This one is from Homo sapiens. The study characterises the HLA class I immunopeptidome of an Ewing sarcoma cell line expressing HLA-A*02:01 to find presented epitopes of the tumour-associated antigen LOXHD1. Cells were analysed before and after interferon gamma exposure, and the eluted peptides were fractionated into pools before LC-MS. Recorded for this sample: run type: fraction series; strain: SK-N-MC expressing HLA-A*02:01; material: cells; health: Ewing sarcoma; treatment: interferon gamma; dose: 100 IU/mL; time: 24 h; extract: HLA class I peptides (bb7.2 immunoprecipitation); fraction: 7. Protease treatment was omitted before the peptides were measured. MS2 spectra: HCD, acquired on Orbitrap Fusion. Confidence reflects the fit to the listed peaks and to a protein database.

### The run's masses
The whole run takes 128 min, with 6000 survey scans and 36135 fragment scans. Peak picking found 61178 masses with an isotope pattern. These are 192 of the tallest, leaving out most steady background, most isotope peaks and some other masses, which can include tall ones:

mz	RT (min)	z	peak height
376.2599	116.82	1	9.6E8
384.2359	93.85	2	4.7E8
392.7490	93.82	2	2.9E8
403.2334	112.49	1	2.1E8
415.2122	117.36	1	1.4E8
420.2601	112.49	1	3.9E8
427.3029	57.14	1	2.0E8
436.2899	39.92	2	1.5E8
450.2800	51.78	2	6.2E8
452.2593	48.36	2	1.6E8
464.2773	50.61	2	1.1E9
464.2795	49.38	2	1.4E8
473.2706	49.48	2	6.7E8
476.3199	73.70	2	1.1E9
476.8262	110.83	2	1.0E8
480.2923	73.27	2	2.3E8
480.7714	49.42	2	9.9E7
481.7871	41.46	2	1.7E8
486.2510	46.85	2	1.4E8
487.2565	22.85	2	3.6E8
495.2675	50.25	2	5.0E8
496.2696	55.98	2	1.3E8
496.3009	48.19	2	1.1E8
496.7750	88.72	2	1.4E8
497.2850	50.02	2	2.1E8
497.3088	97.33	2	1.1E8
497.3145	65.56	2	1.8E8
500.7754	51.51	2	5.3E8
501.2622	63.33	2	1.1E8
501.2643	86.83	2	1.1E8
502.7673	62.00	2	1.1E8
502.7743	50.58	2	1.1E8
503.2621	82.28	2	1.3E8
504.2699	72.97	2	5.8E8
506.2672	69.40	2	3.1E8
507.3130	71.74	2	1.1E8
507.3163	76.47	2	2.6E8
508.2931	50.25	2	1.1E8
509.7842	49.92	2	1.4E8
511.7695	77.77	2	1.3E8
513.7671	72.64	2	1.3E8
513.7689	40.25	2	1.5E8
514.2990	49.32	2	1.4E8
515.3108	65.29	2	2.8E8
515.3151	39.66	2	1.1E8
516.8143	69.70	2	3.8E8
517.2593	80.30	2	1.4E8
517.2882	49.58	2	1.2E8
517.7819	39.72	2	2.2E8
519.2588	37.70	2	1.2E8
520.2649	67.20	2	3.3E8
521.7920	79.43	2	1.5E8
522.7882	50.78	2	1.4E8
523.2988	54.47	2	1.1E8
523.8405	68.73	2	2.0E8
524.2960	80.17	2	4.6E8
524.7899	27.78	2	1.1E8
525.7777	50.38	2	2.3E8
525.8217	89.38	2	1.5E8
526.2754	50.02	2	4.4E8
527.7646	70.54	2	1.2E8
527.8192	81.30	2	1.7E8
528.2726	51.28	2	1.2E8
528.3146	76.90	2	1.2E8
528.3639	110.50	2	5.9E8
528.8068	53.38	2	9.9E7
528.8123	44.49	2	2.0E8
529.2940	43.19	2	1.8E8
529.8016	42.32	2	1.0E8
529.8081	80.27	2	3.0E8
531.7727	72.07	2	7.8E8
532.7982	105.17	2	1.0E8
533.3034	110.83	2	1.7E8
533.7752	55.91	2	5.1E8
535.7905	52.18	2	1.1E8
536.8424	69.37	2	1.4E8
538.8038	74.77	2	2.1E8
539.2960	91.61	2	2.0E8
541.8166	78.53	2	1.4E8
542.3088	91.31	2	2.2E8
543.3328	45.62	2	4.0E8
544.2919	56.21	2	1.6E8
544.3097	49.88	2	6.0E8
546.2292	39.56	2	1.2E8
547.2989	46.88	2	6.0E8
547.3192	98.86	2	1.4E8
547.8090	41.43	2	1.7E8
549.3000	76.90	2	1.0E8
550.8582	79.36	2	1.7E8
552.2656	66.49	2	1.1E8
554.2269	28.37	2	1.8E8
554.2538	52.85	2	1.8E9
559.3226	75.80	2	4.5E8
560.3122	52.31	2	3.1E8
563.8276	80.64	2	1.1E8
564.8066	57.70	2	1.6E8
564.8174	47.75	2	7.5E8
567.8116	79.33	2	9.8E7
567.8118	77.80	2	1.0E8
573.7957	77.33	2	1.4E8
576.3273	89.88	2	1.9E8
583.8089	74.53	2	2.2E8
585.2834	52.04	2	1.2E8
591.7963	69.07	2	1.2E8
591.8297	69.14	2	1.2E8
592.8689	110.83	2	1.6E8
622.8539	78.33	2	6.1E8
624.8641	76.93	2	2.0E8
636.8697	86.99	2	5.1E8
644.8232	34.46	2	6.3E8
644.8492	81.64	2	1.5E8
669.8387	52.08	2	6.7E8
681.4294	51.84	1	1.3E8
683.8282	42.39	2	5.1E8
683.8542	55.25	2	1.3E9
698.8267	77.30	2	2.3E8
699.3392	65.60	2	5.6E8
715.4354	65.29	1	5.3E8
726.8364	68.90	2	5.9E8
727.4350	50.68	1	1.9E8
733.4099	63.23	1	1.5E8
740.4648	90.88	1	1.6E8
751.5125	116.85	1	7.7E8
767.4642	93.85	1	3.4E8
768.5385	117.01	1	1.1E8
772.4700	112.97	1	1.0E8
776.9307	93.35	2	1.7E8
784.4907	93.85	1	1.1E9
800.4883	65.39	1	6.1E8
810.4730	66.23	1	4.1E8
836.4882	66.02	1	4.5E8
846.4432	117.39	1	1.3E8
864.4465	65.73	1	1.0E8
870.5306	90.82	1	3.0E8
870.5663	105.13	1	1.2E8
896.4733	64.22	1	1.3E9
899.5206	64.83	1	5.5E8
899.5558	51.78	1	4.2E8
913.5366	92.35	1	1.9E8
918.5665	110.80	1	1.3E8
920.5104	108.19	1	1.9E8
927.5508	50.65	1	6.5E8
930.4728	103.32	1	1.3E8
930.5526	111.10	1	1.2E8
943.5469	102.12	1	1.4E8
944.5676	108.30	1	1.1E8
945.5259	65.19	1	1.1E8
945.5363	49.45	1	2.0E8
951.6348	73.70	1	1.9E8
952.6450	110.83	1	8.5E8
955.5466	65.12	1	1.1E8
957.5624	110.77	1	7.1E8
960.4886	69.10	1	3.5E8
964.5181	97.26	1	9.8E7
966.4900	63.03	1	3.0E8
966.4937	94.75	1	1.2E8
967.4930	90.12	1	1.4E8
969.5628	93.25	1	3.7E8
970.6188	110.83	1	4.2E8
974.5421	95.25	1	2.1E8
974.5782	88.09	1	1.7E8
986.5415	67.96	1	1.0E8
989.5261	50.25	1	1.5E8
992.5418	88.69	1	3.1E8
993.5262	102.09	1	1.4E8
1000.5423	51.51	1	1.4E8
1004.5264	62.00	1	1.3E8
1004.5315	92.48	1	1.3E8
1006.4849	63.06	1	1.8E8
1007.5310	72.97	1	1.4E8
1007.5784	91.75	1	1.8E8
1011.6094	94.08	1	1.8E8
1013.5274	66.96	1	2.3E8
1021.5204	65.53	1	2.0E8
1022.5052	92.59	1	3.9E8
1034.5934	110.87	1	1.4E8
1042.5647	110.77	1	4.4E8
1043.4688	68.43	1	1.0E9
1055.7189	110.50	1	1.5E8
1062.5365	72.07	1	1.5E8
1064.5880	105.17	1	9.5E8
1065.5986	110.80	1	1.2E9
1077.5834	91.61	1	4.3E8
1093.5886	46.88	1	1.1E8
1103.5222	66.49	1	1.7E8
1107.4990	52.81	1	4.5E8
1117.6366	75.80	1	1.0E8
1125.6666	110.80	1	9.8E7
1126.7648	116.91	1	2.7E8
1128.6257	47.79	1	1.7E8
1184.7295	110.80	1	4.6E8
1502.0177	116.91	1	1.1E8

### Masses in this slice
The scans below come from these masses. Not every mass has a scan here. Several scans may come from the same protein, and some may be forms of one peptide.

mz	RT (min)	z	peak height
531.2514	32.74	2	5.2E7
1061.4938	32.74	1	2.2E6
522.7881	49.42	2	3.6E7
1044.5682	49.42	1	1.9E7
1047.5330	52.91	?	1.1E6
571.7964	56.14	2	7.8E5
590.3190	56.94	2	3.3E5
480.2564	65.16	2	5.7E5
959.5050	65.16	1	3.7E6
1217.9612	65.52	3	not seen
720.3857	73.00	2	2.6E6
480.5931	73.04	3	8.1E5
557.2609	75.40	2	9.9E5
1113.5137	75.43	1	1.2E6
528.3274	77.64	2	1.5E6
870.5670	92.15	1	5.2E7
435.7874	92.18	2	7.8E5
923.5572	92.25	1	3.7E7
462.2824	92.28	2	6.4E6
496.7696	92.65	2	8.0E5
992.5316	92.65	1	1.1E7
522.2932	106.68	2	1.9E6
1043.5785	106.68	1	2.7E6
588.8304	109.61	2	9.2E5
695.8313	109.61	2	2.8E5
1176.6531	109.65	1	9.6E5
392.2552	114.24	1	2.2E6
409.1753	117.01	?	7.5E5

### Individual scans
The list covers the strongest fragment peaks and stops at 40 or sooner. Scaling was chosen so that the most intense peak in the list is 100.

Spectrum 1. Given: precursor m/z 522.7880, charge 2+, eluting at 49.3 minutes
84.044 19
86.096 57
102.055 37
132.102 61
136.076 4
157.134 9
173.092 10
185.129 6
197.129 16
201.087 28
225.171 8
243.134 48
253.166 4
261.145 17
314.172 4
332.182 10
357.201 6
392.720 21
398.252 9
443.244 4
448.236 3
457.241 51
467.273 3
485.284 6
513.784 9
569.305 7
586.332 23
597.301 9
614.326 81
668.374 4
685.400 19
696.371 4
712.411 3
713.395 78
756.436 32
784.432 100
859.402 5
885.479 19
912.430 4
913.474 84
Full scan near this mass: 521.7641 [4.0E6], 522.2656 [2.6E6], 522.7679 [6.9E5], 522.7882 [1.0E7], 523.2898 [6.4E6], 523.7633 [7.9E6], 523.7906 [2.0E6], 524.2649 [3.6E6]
Fragment assignments: 784.432 = b7, 913.474 = b8, 614.326 = b5, 713.395 = b6, 132.102 = y1, 86.096 = imm L/I, 457.241 = b8++, 243.134 = y2-H2O, 102.055 = imm E, 756.436 = a7, 201.087 = AE internal, 586.332 = a5, 392.720 = b7++, 685.400 = a6, 84.044 = imm E-H2O, 885.479 = a8, 261.145 = y2, 332.182 = y3, 173.092 = AE-CO internal, 513.784 = parent-H2O++, 597.301 = b5-NH3, 398.252 = b3, 485.284 = b4, 357.201 = b6++, 314.172 = y3-H2O, 253.166 = b2-NH3, 696.371 = b6-NH3, 448.236 = b8-H2O++, 467.273 = b4-H2O
Best hit: RLQSEVAEL 99%
Source protein: IST1 homolog (IST1, P53990)

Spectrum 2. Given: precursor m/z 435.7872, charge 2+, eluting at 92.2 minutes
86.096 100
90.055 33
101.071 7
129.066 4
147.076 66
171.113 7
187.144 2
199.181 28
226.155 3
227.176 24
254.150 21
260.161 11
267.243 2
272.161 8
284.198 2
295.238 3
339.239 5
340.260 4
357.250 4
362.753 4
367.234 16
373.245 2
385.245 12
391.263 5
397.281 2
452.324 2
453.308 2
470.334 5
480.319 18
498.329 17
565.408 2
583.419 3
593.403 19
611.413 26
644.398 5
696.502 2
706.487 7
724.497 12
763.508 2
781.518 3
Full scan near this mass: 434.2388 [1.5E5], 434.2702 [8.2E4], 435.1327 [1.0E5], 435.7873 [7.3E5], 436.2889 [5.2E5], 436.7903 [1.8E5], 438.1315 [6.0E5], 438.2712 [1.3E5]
Fragment assignments: 86.096 = imm L/I, 147.076 = y2, 90.055 = y1, 199.181 = a2, 611.413 = b6, 227.176 = b2, 254.150 = IGT-H2O internal, 593.403 = b6-H2O, 480.319 = b5-H2O, 498.329 = b5, 385.245 = IIGT internal, 724.497 = b7, 260.161 = y3, 272.161 = IGT internal, 171.113 = IG internal, 706.487 = b7-H2O, 644.398 = y7, 470.334 = a5, 340.260 = b3, 129.066 = y2-H2O, 583.419 = a6, 781.518 = b8, 373.245 = y4, 284.198 = IIG internal, 397.281 = b4, 763.508 = b8-H2O, 696.502 = a7
Best hit: IIIGTIIGA 98%
Source protein: Cystine/glutamate transporter (SLC7A11, Q9UPY5)

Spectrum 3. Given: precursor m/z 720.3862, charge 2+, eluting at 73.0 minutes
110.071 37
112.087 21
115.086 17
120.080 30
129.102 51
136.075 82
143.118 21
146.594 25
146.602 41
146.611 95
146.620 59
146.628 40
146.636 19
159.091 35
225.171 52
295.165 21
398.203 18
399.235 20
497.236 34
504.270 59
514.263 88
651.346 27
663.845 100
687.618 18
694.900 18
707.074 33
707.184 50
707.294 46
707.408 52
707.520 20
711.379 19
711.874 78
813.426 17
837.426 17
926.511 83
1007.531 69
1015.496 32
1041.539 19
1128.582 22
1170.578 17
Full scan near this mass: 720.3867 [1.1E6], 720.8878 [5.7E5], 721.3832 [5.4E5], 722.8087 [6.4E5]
Fragment assignments: 514.263 = b4, 926.511 = y8, 136.075 = imm Y, 711.874 = parent-NH3++, 497.236 = b4-NH3, 1015.496 = b9-NH3, 120.080 = imm F, 1128.582 = b10-NH3, 295.165 = y2, 112.087 = imm R-NH3, 399.235 = b3, 1041.539 = y9, 711.379 = parent-H2O++, 1170.578 = y10
Best hit: RLEDFTGRGLYL 90%
Source protein: Guanylate cyclase soluble subunit alpha-1 (GUCY1A1, Q02108)

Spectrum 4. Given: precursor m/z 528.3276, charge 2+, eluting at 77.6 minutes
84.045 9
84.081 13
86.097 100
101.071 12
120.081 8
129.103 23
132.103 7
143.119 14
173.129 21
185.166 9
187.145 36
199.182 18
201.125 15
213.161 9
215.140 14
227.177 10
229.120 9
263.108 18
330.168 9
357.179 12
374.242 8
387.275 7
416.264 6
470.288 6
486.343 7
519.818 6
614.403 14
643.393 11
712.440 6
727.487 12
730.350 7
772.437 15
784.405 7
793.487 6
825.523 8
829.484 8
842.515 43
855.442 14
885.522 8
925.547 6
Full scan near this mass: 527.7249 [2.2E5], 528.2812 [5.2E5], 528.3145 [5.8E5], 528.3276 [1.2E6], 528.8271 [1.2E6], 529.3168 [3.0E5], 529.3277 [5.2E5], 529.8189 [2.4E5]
Fragment assignments: 86.097 = imm L/I, 199.182 = a2, 84.081 = imm K-NH3, 357.179 = LQD internal, 101.071 = imm Q, 227.177 = b2, 84.045 = imm Q-NH3, 229.120 = y2-NH3, 829.484 = y7, 374.242 = y3, 132.103 = y1, 519.818 = parent-NH3++, 925.547 = y8-NH3, 793.487 = b7-NH3
Best hit: ILQDLVKNL 75% / IIENLVKNL 15%
Source protein: Proteasome adapter and scaffold protein ECM29 (ECPAS, Q5VYK3), if the peptide is right
Apparently also in the isolation window: TLDLQVIRV (2+, m/z 528.83): 215.140 = b2, 330.168 = b3, 387.275 = y3, 486.343 = y4, 614.403 = y5, 727.487 = y6, 842.515 = y7

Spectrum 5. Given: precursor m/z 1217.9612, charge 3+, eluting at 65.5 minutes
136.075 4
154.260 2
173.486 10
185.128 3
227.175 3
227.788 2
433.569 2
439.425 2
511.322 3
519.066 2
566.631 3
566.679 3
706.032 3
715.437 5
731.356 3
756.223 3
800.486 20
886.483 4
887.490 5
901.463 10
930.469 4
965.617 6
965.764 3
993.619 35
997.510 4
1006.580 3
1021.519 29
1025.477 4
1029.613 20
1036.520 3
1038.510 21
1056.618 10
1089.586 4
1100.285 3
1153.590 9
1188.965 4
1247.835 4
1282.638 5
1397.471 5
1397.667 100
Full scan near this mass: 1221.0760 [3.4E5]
Fragment assignments: none
Best hit: unassigned

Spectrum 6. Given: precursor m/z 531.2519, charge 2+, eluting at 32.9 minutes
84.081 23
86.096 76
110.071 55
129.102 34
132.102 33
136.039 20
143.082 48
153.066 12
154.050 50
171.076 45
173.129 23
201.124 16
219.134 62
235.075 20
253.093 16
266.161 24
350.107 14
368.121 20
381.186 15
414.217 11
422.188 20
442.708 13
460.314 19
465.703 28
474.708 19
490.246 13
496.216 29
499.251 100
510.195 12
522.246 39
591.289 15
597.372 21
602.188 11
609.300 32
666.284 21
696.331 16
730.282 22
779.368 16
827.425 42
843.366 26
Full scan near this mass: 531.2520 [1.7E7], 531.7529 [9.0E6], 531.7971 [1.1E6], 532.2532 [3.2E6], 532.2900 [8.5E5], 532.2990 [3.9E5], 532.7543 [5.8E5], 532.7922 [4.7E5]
Fragment assignments: 499.251 = parent-CH4SO++, 86.096 = imm L/I, 219.134 = y2, 110.071 = imm H, 171.076 = b2-CH4SO, 827.425 = y7, 522.246 = parent-H2O++, 132.102 = y1, 496.216 = DDHK internal, 465.703 = b8++, 843.366 = b7, 266.161 = HK internal, 84.081 = imm K-NH3, 730.282 = b6, 597.372 = y5, 666.284 = b6-CH4SO, 368.121 = DDH internal, 235.075 = b2, 422.188 = b7++, 460.314 = y4, 779.368 = b7-CH4SO, 253.093 = DH internal, 201.124 = y2-H2O, 381.186 = DHK internal, 602.188 = b5, 414.217 = y7++
Best hit: SM[Oxidation]DDHKLSL 99%
Source protein: Sodium/potassium-transporting ATPase subunit alpha-1 (ATP1A1, P05023)

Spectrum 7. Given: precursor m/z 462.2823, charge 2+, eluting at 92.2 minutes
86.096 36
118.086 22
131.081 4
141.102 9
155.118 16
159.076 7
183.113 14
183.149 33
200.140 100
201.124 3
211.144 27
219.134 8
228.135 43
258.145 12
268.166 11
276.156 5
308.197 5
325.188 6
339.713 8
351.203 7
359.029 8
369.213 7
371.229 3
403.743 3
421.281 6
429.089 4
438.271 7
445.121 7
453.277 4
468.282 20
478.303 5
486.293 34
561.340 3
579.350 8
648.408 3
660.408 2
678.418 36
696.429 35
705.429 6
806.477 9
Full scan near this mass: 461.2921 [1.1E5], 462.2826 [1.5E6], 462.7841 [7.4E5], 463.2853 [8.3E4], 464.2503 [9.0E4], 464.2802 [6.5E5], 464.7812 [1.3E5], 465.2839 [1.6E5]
Fragment assignments: 200.140 = a2, 228.135 = b2, 86.096 = imm L/I, 678.418 = y7-H2O, 696.429 = y7, 486.293 = y5, 183.149 = IP-CO internal, 211.144 = IP internal, 118.086 = y1, 468.282 = y5-H2O, 258.145 = y3-H2O, 268.166 = PLG internal, 806.477 = b8, 219.134 = y2, 579.350 = PLPLGT internal, 369.213 = PLGT internal, 159.076 = GT internal, 438.271 = b4, 421.281 = IPLP internal, 325.188 = b3, 705.429 = b7, 308.197 = PLP internal, 276.156 = y3, 478.303 = PLPLG internal, 453.277 = parent-H2O++, 131.081 = GT-CO internal, 371.229 = y4-H2O, 201.124 = y2-H2O, 648.408 = b6
Best hit: NIPLPLGTV 99%
Source protein: Sodium/potassium-transporting ATPase subunit alpha-1 (ATP1A1, P05023) (or a close relative)

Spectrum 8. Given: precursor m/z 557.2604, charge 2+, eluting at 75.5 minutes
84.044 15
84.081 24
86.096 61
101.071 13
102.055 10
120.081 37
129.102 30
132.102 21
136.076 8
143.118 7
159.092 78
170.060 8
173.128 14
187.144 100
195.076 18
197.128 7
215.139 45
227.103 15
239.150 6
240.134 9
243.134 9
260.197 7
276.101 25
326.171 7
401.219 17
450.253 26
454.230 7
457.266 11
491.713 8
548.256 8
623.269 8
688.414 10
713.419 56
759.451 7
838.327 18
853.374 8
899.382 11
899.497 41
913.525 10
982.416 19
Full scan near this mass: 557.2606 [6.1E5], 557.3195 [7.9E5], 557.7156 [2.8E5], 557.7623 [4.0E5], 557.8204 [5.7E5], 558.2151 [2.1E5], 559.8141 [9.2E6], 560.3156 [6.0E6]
Fragment assignments: 187.144 = a2, 86.096 = imm L/I, 215.139 = b2, 120.081 = imm F, 132.102 = y1, 982.416 = b8, 84.044 = imm E-H2O, 899.382 = y7, 102.055 = imm E, 243.134 = y2-H2O, 853.374 = b7, 548.256 = parent-H2O++, 623.269 = y5, 197.128 = b2-H2O
Best hit: TLFETNM[Oxidation]EI 99%
Source protein: DNA helicase MCM9 (MCM9, Q9NXL9)

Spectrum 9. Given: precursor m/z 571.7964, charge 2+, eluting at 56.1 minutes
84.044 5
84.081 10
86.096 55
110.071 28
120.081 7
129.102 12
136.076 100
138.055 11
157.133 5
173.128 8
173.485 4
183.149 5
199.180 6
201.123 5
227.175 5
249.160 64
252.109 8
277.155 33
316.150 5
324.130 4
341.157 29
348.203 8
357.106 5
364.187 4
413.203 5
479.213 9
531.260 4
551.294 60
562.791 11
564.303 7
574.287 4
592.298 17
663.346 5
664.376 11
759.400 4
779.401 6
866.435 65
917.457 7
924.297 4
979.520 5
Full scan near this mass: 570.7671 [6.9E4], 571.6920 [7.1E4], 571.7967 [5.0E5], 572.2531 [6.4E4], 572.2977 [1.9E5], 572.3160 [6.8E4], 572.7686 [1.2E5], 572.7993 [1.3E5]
Fragment assignments: 136.076 = imm Y, 866.435 = y8, 249.160 = a2, 551.294 = y5, 86.096 = imm L/I, 277.155 = b2, 341.157 = y3, 110.071 = imm H, 592.298 = b5, 664.376 = y6, 562.791 = parent-H2O++, 479.213 = b4, 252.109 = HN internal, 348.203 = PIH internal, 173.128 = LS-CO internal, 564.303 = a5, 779.401 = y7, 201.123 = LS internal, 316.150 = LSD internal, 413.203 = SDIP internal, 979.520 = y9, 574.287 = b5-H2O, 324.130 = y3-NH3, 364.187 = b3
Best hit: YLSDIPIHNA 99%
Source protein: Guanylate cyclase soluble subunit alpha-1 (GUCY1A1, Q02108)

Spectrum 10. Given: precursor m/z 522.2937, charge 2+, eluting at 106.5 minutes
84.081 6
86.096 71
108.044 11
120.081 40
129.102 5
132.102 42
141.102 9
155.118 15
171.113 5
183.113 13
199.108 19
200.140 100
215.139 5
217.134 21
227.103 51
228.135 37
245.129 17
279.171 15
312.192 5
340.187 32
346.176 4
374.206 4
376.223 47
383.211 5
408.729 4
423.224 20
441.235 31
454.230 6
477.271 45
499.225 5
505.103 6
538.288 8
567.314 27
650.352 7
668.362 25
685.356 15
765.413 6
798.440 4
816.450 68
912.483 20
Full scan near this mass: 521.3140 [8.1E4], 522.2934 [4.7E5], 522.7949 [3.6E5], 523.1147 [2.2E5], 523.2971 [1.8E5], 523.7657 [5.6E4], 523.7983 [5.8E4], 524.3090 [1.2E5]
Fragment assignments: 200.140 = a2, 86.096 = imm L/I, 816.450 = y7, 227.103 = PE internal, 376.223 = y3, 477.271 = y4, 132.102 = y1, 120.081 = imm F, 228.135 = b2, 340.187 = IPE internal, 441.235 = PEIT internal, 567.314 = b5, 668.362 = b6, 217.134 = PF-CO internal, 912.483 = b8, 199.108 = TP internal, 245.129 = PF internal, 685.356 = PEITPF internal, 279.171 = y2, 538.288 = PEITP internal, 650.352 = b6-H2O, 765.413 = b7, 454.230 = b4, 215.139 = IT internal, 312.192 = ITP internal, 171.113 = TP-CO internal, 346.176 = TPF internal, 798.440 = y7-H2O
Best hit: NIPEITPFL 99%
Source protein: Sodium/potassium-transporting ATPase subunit alpha-1 (ATP1A1, P05023) (or a close relative)

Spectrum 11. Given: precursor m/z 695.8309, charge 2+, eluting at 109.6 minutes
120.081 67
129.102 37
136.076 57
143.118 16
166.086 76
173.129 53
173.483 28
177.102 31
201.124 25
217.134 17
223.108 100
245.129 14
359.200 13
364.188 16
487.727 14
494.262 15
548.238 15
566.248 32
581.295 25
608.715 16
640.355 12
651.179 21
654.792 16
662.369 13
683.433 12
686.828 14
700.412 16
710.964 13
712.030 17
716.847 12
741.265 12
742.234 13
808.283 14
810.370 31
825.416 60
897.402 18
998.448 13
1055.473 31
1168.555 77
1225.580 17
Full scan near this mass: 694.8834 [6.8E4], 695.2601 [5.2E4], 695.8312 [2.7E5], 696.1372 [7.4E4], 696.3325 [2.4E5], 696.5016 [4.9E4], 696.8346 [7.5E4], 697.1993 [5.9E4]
Fragment assignments: 223.108 = y2, 1168.555 = b11, 166.086 = y1, 120.081 = imm F, 825.416 = y8, 136.076 = imm Y, 173.129 = a2, 566.248 = b5, 810.370 = b7, 1055.473 = b10, 581.295 = y6, 201.124 = b2, 897.402 = b8, 1225.580 = b12, 217.134 = PF-CO internal, 364.188 = b3, 494.262 = y5, 548.238 = b5-H2O, 245.129 = PF internal, 686.828 = parent-H2O++, 998.448 = b9
Best hit: SLYSDPFSTGIGF 99%
Source protein: Cystine/glutamate transporter (SLC7A11, Q9UPY5)

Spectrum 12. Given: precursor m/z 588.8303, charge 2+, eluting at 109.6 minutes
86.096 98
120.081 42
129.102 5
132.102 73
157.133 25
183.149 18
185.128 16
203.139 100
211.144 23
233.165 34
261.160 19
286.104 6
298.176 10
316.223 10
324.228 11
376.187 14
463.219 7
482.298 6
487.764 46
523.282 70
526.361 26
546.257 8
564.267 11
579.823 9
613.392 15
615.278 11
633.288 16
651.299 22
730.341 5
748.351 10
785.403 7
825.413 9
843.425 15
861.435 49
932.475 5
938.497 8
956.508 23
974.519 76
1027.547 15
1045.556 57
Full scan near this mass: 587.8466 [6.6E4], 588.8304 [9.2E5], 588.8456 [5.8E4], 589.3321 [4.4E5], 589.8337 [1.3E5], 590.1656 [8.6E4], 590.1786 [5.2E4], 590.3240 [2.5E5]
Fragment assignments: 203.139 = y2, 86.096 = imm L/I, 974.519 = b9, 132.102 = y1, 1045.556 = b10, 861.435 = b8, 120.081 = imm F, 233.165 = a2, 526.361 = y5, 956.508 = b9-H2O, 211.144 = PL internal, 651.299 = b6, 261.160 = b2, 183.149 = PL-CO internal, 185.128 = y2-H2O, 633.288 = b6-H2O, 613.392 = y6, 843.425 = b8-H2O, 1027.547 = b10-H2O, 376.187 = b3, 324.228 = PLL internal, 564.267 = b5, 316.223 = y3, 748.351 = b7, 298.176 = SPL internal, 579.823 = parent-H2O++, 546.257 = b5-H2O, 463.219 = b4, 730.341 = b7-H2O
Best hit: FLDSTSPLLAI 99%
Source protein: Proteasome adapter and scaffold protein ECM29 (ECPAS, Q5VYK3)

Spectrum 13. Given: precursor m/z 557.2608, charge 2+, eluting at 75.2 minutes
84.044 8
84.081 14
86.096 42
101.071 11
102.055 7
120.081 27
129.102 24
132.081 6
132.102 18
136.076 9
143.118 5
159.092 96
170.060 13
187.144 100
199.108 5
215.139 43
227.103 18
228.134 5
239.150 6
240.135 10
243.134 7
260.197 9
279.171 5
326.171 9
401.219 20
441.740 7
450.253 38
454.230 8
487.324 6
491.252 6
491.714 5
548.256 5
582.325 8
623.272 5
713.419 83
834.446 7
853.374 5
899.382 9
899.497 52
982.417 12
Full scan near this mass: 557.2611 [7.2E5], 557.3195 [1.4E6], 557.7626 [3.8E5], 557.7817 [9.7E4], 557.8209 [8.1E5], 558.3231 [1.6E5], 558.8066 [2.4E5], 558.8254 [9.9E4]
The same precursor as scan 8 and at about the same time. Recurring here: scan 8's b2, b7, b8, y1, y5 and y7.
Fragment assignments: 187.144 = a2, 215.139 = b2, 86.096 = imm L/I, 120.081 = imm F, 132.102 = y1, 982.417 = b8, 899.382 = y7, 84.044 = imm E-H2O, 243.134 = y2-H2O, 102.055 = imm E, 491.252 = b4, 623.272 = y5, 853.374 = b7, 548.256 = parent-H2O++
Best hit: TLFETNM[Oxidation]EI 99%
Source protein: DNA helicase MCM9 (MCM9, Q9NXL9)
Apparently also in the isolation window: TLWPEVQKL (2+, m/z 557.32): 260.197 = y2, 401.219 = b3, 487.324 = y4, 713.419 = y6, 899.497 = y7

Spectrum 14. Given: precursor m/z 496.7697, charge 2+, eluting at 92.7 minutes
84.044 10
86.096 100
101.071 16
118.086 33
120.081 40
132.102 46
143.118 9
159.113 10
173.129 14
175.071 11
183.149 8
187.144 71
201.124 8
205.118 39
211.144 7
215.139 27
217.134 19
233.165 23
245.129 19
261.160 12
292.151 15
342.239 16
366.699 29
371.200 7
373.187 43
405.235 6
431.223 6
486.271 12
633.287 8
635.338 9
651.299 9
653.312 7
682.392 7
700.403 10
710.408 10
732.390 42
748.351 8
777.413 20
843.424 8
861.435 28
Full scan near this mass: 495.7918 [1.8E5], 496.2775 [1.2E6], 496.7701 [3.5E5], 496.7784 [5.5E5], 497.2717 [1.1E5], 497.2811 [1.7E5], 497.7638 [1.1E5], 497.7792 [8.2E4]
Against scan 12, the neutral mass is about 184.12 Da lighter. Recurring here: scan 12's b2, b6, b7, b8 and y1. Shifted by that mass: scan 12's y5 to 342.239 (y3 here).
Fragment assignments: 86.096 = imm L/I, 132.102 = y1, 120.081 = imm F, 861.435 = b8, 233.165 = a2, 342.239 = y3, 261.160 = b2, 651.299 = b6, 183.149 = PL-CO internal, 748.351 = b7, 843.424 = b8-H2O, 633.287 = b6-H2O, 211.144 = PL internal
Best hit: FLDSTSPLL 99%
Source protein: Proteasome adapter and scaffold protein ECM29 (ECPAS, Q5VYK3)
Apparently also in the isolation window: TLPFQLSSV (2+, m/z 496.28): 118.086 = y1, 205.118 = y2, 215.139 = b2, 292.151 = y3, 405.235 = y4, 700.403 = b6, 777.413 = y7

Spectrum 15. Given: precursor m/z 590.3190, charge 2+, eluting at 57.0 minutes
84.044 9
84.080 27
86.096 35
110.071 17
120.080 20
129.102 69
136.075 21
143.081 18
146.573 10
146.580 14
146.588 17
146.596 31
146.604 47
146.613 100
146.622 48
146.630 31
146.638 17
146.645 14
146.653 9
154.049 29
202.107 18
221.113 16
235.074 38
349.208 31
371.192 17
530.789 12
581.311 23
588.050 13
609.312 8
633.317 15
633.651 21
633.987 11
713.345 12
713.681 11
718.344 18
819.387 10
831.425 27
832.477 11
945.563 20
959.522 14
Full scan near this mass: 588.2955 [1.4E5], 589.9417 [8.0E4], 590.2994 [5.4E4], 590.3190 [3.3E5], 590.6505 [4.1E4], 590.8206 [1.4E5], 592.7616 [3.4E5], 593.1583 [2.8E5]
Fragment assignments: 235.074 = b2, 86.096 = imm L/I, 349.208 = y3, 831.425 = b7, 84.080 = imm K-NH3, 581.311 = parent-H2O++, 945.563 = y8, 718.344 = b6, 371.192 = IEQ internal, 221.113 = y2, 959.522 = b8, 530.789 = b9++, 832.477 = y7, 84.044 = imm E-H2O
Best hit: SM[Oxidation]IEQLIKTT 99%
Source protein: Proteasome adapter and scaffold protein ECM29 (ECPAS, Q5VYK3)

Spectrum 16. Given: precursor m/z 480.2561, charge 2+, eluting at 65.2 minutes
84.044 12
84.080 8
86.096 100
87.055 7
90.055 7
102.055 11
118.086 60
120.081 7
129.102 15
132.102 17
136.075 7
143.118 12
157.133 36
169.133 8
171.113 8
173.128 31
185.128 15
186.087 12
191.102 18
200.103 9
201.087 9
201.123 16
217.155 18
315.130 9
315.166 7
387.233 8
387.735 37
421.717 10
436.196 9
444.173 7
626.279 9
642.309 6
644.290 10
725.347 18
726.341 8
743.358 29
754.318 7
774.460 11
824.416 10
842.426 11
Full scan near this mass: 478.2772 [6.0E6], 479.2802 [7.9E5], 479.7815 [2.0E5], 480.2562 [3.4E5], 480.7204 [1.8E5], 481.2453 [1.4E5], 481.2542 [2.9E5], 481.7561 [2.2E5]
Fragment assignments: 86.096 = imm L/I, 118.086 = y1, 173.128 = a2, 743.358 = b7, 217.155 = y2, 725.347 = b7-H2O, 201.123 = b2, 186.087 = NA internal, 84.044 = imm E-H2O, 102.055 = imm E, 842.426 = b8, 644.290 = b6, 824.416 = b8-H2O, 315.130 = NAE internal, 626.279 = b6-H2O, 201.087 = AE internal, 315.166 = b3, 444.173 = NAEE internal, 87.055 = imm N
Best hit: SINAEEVVV 99%
Source protein: Sodium/potassium-transporting ATPase subunit alpha-1 (ATP1A1, P05023)

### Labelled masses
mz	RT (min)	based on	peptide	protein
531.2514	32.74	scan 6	SM[Oxidation]DDHKLSL	ATP1A1
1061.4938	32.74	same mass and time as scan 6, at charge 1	SM[Oxidation]DDHKLSL	ATP1A1
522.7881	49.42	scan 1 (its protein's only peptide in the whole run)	RLQSEVAEL	IST1 (rests on one peptide)
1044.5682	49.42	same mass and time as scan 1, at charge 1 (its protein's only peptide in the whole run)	RLQSEVAEL	IST1 (rests on one peptide)
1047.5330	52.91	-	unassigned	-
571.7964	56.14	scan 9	YLSDIPIHNA	GUCY1A1
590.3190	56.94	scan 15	SM[Oxidation]IEQLIKTT	ECPAS
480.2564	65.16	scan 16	SINAEEVVV	ATP1A1
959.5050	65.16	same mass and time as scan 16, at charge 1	SINAEEVVV	ATP1A1
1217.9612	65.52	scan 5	unassigned	-
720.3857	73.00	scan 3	RLEDFTGRGLYL	GUCY1A1
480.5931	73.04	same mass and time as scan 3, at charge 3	RLEDFTGRGLYL	GUCY1A1
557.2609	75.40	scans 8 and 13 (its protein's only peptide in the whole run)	TLFETNM[Oxidation]EI	MCM9 (rests on one peptide)
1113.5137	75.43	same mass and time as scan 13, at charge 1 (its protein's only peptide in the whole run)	TLFETNM[Oxidation]EI	MCM9 (rests on one peptide)
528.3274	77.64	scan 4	ILQDLVKNL (uncertain)	ECPAS, if the peptide is right
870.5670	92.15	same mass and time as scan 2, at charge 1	IIIGTIIGA	SLC7A11
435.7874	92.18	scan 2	IIIGTIIGA	SLC7A11
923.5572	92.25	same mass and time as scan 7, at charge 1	NIPLPLGTV	ATP1A1 (or a close relative)
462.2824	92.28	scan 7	NIPLPLGTV	ATP1A1 (or a close relative)
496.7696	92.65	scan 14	FLDSTSPLL	ECPAS
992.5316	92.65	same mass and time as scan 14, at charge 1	FLDSTSPLL	ECPAS
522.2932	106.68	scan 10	NIPEITPFL	ATP1A1 (or a close relative)
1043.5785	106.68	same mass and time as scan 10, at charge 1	NIPEITPFL	ATP1A1 (or a close relative)
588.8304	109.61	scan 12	FLDSTSPLLAI	ECPAS
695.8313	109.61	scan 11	SLYSDPFSTGIGF	SLC7A11
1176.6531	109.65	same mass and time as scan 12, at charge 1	FLDSTSPLLAI	ECPAS
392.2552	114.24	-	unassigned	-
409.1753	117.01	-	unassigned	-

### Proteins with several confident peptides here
- Scans 2 and 11: 2 peptides of Cystine/glutamate transporter (SLC7A11, Q9UPY5). These scans cover residues 52-60 and 442-454 of its 501 residues.
- Scans 3 and 9: 2 peptides of Guanylate cyclase soluble subunit alpha-1 (GUCY1A1, Q02108). These scans cover residues 389-408 of its 690 residues.
- Scans 6, 7, 10 and 16: 4 peptides of Sodium/potassium-transporting ATPase subunit alpha-1 (ATP1A1, P05023). These scans cover residues 40-48, 179-187, 783-791 and 797-805 of its 1023 residues. 2 of the peptides could also come from a close relative.
- Scans 12, 14 and 15: 3 peptides of Proteasome adapter and scaffold protein ECM29 (ECPAS, Q5VYK3). These scans cover residues 731-740 and 801-811 of its 1845 residues. Scan 4 may belong here too.